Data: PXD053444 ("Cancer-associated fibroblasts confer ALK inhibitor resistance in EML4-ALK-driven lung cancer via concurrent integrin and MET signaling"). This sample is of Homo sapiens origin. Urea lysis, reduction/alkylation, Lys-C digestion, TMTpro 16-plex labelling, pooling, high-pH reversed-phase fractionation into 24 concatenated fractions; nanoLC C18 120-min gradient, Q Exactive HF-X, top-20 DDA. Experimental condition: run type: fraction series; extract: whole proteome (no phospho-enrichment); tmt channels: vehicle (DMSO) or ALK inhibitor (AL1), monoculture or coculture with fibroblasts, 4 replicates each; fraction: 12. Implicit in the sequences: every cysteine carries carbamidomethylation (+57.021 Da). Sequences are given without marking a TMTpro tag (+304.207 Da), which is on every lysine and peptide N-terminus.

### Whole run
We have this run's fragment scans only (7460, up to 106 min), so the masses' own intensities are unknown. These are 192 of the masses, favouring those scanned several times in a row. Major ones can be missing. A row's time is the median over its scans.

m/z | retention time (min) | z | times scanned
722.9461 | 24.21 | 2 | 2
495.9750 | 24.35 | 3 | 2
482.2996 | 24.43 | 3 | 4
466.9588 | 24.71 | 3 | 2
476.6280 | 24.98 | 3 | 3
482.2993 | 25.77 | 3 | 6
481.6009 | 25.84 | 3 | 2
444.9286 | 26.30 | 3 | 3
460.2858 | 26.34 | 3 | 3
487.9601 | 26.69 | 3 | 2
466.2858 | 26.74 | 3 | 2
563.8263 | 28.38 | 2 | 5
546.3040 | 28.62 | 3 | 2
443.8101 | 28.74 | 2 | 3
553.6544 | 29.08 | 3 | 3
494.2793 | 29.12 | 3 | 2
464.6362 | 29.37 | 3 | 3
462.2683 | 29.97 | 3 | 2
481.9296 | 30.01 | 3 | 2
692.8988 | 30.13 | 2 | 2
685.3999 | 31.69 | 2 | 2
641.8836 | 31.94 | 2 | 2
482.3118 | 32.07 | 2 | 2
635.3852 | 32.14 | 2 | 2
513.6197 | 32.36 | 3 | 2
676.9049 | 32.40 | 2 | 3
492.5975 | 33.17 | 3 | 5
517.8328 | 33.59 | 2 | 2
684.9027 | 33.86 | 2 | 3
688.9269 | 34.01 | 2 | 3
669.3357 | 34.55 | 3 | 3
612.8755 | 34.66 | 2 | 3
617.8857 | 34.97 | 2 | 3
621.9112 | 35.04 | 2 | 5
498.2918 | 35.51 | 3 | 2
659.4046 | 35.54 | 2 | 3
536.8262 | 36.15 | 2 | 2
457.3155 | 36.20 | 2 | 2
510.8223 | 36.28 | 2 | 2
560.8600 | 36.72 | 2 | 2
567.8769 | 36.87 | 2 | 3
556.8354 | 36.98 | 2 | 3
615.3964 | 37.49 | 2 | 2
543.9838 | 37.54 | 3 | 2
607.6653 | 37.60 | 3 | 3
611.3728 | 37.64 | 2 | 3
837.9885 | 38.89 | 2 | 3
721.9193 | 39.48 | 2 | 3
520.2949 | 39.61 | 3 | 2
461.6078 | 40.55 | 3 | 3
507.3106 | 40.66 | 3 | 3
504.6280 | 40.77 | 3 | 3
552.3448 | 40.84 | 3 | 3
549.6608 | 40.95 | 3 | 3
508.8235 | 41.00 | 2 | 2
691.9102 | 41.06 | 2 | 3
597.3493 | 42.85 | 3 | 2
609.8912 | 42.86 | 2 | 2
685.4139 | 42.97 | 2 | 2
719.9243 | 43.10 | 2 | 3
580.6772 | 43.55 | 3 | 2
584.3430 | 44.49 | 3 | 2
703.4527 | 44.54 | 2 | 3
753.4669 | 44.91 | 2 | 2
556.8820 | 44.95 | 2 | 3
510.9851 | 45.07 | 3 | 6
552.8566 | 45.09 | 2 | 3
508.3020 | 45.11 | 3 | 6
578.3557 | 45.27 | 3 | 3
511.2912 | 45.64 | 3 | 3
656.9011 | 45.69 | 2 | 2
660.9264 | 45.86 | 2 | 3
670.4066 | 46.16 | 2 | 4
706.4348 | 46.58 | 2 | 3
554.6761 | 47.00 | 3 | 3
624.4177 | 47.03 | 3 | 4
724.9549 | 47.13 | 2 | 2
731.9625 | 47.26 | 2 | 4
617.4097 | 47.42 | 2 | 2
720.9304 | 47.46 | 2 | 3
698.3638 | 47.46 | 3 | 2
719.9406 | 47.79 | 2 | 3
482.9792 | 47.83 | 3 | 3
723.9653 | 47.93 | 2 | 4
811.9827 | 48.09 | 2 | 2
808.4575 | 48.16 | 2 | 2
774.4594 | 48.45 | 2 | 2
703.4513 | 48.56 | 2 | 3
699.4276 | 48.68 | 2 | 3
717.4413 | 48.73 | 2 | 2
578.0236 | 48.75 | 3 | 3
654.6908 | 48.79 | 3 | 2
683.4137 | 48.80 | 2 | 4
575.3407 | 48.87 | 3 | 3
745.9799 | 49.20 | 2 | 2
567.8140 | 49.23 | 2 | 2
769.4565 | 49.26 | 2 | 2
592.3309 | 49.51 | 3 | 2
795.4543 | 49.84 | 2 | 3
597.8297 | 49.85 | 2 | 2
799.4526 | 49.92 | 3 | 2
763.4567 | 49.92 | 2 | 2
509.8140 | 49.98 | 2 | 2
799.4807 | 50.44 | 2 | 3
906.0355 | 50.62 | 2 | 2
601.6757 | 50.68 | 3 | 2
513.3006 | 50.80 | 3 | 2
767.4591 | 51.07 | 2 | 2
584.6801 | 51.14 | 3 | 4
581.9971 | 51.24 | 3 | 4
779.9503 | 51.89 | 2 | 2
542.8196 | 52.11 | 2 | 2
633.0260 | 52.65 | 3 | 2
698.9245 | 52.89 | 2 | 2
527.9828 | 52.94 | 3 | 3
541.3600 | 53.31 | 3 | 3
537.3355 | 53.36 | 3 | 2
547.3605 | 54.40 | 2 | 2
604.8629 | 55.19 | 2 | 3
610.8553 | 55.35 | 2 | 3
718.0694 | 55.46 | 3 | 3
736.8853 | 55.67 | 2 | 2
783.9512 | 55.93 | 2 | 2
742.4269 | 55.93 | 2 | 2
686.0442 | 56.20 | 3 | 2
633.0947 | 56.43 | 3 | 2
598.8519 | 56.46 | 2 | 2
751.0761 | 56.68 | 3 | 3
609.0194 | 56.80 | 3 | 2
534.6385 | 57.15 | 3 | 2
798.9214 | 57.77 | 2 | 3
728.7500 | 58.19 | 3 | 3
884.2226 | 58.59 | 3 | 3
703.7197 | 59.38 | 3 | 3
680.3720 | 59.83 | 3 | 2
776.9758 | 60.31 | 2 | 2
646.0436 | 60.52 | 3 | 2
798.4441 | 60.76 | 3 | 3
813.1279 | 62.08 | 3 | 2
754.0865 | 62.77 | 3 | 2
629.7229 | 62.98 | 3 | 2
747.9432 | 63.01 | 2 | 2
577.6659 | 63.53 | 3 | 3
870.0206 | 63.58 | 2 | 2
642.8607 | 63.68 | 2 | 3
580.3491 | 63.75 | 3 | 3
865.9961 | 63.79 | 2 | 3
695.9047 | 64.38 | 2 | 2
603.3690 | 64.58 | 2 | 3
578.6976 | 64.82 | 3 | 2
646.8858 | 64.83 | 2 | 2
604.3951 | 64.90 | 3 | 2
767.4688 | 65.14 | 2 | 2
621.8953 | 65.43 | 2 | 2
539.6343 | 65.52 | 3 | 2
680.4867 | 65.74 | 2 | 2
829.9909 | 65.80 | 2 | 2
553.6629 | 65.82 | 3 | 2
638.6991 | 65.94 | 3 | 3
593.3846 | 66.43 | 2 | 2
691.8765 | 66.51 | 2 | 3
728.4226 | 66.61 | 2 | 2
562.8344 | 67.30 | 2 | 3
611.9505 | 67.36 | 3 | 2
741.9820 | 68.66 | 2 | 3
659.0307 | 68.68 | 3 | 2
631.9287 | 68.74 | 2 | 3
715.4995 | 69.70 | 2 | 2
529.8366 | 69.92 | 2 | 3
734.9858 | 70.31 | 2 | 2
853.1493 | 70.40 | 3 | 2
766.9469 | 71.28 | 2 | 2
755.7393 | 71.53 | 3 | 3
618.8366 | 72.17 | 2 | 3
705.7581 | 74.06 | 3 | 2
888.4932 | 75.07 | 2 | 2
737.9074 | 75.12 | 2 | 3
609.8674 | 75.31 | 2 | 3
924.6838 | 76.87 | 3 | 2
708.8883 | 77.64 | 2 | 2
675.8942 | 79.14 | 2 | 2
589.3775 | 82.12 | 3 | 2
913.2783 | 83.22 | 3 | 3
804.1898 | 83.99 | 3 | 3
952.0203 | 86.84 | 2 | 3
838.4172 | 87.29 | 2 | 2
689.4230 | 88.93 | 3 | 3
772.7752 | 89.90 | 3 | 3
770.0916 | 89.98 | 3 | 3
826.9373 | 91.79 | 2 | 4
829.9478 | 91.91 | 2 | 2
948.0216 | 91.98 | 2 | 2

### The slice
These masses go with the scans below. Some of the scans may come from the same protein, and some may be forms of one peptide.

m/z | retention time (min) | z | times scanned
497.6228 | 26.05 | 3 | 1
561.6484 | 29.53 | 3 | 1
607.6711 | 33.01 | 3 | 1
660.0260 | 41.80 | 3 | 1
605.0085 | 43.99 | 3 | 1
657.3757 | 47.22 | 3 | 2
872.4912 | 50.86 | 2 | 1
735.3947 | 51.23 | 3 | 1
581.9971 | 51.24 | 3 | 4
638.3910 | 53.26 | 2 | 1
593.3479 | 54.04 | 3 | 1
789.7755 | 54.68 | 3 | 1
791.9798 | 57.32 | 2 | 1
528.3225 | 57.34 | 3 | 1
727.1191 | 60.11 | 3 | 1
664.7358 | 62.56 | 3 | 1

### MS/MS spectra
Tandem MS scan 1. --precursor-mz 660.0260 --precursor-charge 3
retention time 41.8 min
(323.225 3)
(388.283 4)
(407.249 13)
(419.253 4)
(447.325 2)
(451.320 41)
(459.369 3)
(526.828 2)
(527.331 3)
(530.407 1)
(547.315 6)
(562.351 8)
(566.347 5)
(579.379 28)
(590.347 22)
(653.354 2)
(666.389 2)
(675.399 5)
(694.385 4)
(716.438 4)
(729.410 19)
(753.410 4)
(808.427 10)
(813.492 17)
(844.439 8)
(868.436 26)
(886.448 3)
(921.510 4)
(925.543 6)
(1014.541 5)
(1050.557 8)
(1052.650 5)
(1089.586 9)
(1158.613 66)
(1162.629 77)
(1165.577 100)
Assignment: NQFNLEDPHQK (99%)
Source protein: cGMP-specific 3',5'-cyclic phosphodiesterase (PDE5A, O76074)
Peak identities:
b7+ 1165.577
y1+ 451.320
y2+ 579.379
y4+ 813.492
y4++ 407.249
b4+ 808.427
y2-NH3+ 562.351
b6+ 1050.557
b2+ 547.315
y3+ 716.438
b3+ 694.385
b5+ 921.510
b1+ 419.253
a3+ 666.389

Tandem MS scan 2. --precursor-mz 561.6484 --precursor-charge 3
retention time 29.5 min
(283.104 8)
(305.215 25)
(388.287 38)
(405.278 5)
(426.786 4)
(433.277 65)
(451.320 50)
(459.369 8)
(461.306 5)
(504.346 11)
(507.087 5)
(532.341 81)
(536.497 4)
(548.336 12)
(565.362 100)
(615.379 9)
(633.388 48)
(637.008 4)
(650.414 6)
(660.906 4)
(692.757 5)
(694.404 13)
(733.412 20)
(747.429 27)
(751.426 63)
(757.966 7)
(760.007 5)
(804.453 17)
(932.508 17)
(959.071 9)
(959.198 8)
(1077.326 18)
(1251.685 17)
Assignment: QVTNGQGENK (99%)
Source protein: C-Jun-amino-terminal kinase-interacting protein 4 (SPAG9, O60271)
Peak identities:
y2+ 565.362
b2+ 532.341
b1+ 433.277
y4+ 751.426
y1+ 451.320
b3+ 633.388
b4+ 747.429
cleaved tag 305.215
y4-H2O+ 733.412
b5+ 804.453
b6+ 932.508
y3+ 694.404
y2-NH3+ 548.336
a2+ 504.346
b3-H2O+ 615.379
a1+ 405.278

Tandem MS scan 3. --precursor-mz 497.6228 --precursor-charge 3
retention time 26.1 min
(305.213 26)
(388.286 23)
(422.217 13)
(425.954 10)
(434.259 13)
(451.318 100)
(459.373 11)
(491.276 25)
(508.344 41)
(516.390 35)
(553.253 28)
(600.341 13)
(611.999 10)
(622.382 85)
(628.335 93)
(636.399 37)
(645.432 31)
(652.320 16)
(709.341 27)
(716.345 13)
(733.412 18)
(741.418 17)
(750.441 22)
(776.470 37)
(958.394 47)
Assignment: EGHLQNGK (99%)
Source protein: Filamin A-interacting protein 1-like (FILIP1L, Q4L180)
Peak identities:
y1+ 451.318
b3+ 628.335
y3+ 622.382
y2+ 508.344
cleaved tag 305.213
b2+ 491.276
y4+ 750.441
y4-NH3+ 733.412
b4+ 741.418
a3+ 600.341
b1+ 434.259

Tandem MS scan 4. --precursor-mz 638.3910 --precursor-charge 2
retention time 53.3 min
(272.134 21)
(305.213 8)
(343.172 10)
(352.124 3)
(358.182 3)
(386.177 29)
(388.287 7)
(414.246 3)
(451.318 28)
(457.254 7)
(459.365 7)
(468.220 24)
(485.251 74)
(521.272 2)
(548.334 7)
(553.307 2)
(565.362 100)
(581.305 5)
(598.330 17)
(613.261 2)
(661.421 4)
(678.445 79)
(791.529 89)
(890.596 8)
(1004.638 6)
Assignment: no peptide assigned

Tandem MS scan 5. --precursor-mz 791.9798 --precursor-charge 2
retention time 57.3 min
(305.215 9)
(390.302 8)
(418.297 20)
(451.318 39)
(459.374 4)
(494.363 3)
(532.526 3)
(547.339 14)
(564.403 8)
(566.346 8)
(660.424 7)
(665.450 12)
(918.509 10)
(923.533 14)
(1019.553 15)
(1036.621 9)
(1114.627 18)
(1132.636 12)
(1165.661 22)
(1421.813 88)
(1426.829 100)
Assignment: IELEETIK (99%)
Source protein: NADH dehydrogenase [ubiquinone] 1 alpha subcomplex subunit 6 (NDUFA6, P56556)
Peak identities:
y1+ 451.318
y7+ 1165.661
b1+ 418.297
b7-H2O+ 1114.627
b6+ 1019.553
b2+ 547.339
y5+ 923.533
y3+ 665.450
b7+ 1132.636
b5+ 918.509
y6+ 1036.621
cleaved tag 305.215
y2+ 564.403
a1+ 390.302
b3+ 660.424

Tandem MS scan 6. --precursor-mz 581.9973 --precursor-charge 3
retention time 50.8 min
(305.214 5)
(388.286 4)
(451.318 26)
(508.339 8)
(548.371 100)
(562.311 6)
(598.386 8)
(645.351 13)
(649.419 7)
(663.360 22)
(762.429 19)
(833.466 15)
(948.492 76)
Assignment: QETVADFTPK (99%)
Source protein: Pre-mRNA-processing factor 40 homolog A (PRPF40A, O75400)
Peak identities:
y2+ 548.371
b6+ 948.492
y1+ 451.318
b3+ 663.360
b4+ 762.429
b5+ 833.466
b3-H2O+ 645.351
y3+ 649.419
b2+ 562.311
cleaved tag 305.214

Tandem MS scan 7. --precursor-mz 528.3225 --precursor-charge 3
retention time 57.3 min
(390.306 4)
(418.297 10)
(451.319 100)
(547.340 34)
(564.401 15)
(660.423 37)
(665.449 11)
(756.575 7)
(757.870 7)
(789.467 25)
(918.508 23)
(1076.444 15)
Same neutral mass as scan 5, at another charge and at about the same time. The peaks in common include that scan's b1+, b2+, b3+, b5+, y1+, y2+ and y3+.
Assignment: IELEETIK (99%)
Source protein: NADH dehydrogenase [ubiquinone] 1 alpha subcomplex subunit 6 (NDUFA6, P56556)
Peak identities:
y1+ 451.319
b3+ 660.423
b2+ 547.340
b4+ 789.467
b5+ 918.508
y2+ 564.401
y3+ 665.449
b1+ 418.297
a1+ 390.306

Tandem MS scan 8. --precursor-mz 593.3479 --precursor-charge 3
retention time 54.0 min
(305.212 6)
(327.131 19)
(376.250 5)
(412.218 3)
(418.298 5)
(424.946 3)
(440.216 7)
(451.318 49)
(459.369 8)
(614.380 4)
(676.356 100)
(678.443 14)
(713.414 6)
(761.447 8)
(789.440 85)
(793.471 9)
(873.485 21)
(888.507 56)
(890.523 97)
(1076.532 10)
Assignment: AGDQLVPDNLK (99%)
Source protein: Rab3 GTPase-activating protein catalytic subunit (RAB3GAP1, Q15042)
Peak identities:
b4+ 676.356
y5+ 890.523
b5+ 789.440
b6+ 888.507
y1+ 451.318
int PDN 327.131
y3+ 678.443
y4+ 793.471
a5+ 761.447
cleaved tag 305.212
b1+ 376.250

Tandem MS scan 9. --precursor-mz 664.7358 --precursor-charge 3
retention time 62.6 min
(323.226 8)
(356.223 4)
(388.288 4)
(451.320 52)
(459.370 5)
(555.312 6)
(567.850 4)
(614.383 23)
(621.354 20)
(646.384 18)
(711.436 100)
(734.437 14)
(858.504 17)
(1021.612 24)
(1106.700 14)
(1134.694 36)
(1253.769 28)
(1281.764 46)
Assignment: LRYVANIFPYK (65%); LRYVANLFPYK (30%)
I/L variants: identical fragment masses.
Source protein: Inorganic pyrophosphatase 2, mitochondrial (PPA2, Q9H2U2) (or a close relative)
Peak identities, taking the likeliest candidate:
y3+ 711.436
y1+ 451.320
b8+ 1281.764
b7+ 1134.694
a8+ 1253.769
b6+ 1021.612
y2+ 614.383
y4+ 858.504
a7+ 1106.700
y3++ 356.223
b7++ 567.850

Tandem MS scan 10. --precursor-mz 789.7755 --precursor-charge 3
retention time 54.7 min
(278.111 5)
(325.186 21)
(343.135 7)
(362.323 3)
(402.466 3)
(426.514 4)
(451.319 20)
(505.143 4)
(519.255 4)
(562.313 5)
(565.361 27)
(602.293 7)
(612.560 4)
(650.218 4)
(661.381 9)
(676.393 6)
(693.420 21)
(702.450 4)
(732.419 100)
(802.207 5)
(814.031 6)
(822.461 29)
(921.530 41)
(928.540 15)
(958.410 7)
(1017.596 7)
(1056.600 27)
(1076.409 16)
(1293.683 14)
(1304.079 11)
Assignment: QEVAPVQYNIVEQNK (99%)
Source protein: Roundabout homolog 1 (ROBO1, Q9Y6N7)
Peak identities:
b4+ 732.419
y5+ 921.530
y4+ 822.461
b7+ 1056.600
y2+ 565.361
y3+ 693.420
int PVQ 325.186
y1+ 451.319
b6+ 928.540
b3+ 661.381
y6-NH3+ 1017.596
int PVQYN 602.293
y3-NH3+ 676.393
b2+ 562.313
int YN 278.111
int QYNI 519.255

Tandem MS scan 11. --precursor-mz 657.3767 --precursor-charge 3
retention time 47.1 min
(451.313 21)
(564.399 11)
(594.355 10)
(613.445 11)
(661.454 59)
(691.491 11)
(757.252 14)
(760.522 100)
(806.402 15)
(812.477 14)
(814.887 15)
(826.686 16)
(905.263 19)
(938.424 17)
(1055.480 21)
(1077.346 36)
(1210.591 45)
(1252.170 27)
Assignment: AAFERESDVPLK (90%)
Source protein: Myeloid-derived growth factor (MYDGF, Q969H8)
Peak identities:
y4+ 760.522
y3+ 661.454
b8+ 1210.591
y1+ 451.313
y2+ 564.399
b3+ 594.355

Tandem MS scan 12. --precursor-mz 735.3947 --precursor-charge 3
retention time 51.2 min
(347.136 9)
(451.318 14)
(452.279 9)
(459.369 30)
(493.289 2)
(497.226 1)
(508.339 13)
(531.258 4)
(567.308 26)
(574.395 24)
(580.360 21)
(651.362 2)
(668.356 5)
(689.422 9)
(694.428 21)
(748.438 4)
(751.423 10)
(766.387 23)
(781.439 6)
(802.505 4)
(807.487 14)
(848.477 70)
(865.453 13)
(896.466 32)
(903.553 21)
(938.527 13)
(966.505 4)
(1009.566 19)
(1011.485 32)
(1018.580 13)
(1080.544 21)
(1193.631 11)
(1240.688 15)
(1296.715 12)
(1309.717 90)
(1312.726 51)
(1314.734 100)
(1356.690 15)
Assignment: TSASDVTNIYPGDAGK (99%)
Source protein: Rab3 GTPase-activating protein catalytic subunit (RAB3GAP1, Q15042)
Peak identities:
y6+ 848.477
b5+ 766.387
b8+ 1080.544
b10+ 1356.690
y1+ 451.318
b6+ 865.453
y2+ 508.339
b9+ 1193.631
y5+ 751.423
b7+ 966.505
b4+ 651.362
b2+ 493.289

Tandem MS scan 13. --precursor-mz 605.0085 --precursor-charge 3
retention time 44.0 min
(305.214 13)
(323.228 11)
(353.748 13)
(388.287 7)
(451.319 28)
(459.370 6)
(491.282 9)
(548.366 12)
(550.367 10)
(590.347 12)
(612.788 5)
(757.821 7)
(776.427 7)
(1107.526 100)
Assignment: GEVWSEDVRK (99%)
Source protein: Mitochondrial intermediate peptidase (MIPEP, Q99797)
Peak identities:
b7+ 1107.526
y1+ 451.319
y3++ 353.748
cleaved tag 305.214
b3+ 590.347
b2+ 491.282
b4+ 776.427

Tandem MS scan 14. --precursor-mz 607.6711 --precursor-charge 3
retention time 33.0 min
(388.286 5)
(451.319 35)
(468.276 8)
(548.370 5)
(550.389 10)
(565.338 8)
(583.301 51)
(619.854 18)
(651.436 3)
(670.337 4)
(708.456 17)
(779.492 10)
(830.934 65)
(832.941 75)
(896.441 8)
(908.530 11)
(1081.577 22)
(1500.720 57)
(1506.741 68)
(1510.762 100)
Assignment: YDSSREAGTVK (99%)
Source protein: THO complex subunit 3 (THOC3, Q96J01)
Peak identities:
b2+ 583.301
y1+ 451.319
y9++ 619.854
y4+ 708.456
y6+ 908.530
y5+ 779.492
y2+ 550.389
b1+ 468.276
b5-NH3+ 896.441
b3+ 670.337
y3+ 651.436

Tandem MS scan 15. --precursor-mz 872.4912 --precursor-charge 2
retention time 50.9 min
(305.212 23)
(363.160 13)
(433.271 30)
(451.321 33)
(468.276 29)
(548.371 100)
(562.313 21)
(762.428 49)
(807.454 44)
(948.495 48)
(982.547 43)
The same neutral mass as scan 6, in a different charge state and at about the same time. The peaks in common include scan 6's b2+, b4+, b6+, y1+ and y2+.
Assignment: QETVADFTPK (99%)
Source protein: Pre-mRNA-processing factor 40 homolog A (PRPF40A, O75400)
Peak identities:
y2+ 548.371
b4+ 762.428
b6+ 948.495
y6+ 982.547
y1+ 451.321
b1+ 433.271
cleaved tag 305.212
b2+ 562.313

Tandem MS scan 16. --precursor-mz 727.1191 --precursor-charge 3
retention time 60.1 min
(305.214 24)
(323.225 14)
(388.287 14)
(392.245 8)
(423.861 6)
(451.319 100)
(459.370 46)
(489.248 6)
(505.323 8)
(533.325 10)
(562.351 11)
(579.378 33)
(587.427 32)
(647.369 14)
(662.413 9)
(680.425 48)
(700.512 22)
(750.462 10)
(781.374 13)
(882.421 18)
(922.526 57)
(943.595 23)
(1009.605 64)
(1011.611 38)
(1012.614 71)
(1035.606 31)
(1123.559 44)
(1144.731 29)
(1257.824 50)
Assignment: SIARVLTVINQTQK (99%)
Source protein: Large ribosomal subunit protein uL29 (RPL35, P42766)
Peak identities:
y1+ 451.319
y5+ 922.526
b9+ 1257.824
y3+ 680.425
y2+ 579.378
y6+ 1035.606
b8+ 1144.731
cleaved tag 305.214
y2-NH3+ 562.351
b11++ 750.462
y3-H2O+ 662.413
b2+ 505.323
b1+ 392.245

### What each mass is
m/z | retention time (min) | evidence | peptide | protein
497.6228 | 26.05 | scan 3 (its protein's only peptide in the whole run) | EGHLQNGK | FILIP1L (rests on one peptide)
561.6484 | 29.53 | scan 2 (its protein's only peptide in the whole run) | QVTNGQGENK | SPAG9 (rests on one peptide)
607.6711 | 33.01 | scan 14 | YDSSREAGTVK | THOC3
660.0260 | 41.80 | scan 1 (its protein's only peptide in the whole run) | NQFNLEDPHQK | PDE5A (rests on one peptide)
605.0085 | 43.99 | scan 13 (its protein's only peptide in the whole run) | GEVWSEDVRK | MIPEP (rests on one peptide)
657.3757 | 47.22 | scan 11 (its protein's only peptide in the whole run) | AAFERESDVPLK | MYDGF (rests on one peptide)
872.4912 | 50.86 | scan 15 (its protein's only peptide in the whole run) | QETVADFTPK | PRPF40A (rests on one peptide)
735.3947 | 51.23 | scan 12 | TSASDVTNIYPGDAGK | RAB3GAP1
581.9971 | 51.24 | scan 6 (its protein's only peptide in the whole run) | QETVADFTPK | PRPF40A (rests on one peptide)
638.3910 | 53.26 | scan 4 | unknown | -
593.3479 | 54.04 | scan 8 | AGDQLVPDNLK | RAB3GAP1
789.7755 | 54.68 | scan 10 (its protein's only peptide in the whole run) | QEVAPVQYNIVEQNK | ROBO1 (rests on one peptide)
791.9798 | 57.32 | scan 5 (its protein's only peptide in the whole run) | IELEETIK | NDUFA6 (rests on one peptide)
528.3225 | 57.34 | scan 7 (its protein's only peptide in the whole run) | IELEETIK | NDUFA6 (rests on one peptide)
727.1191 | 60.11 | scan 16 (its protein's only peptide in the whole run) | SIARVLTVINQTQK | RPL35 (rests on one peptide)
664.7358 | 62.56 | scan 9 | LRYVANIFPYK (I or L uncertain) | PPA2 (or a close relative)

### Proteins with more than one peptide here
- Scans 8 and 12: 2 peptides of Rab3 GTPase-activating protein catalytic subunit (RAB3GAP1, Q15042). These scans cover residues 536-562 of its 981 residues.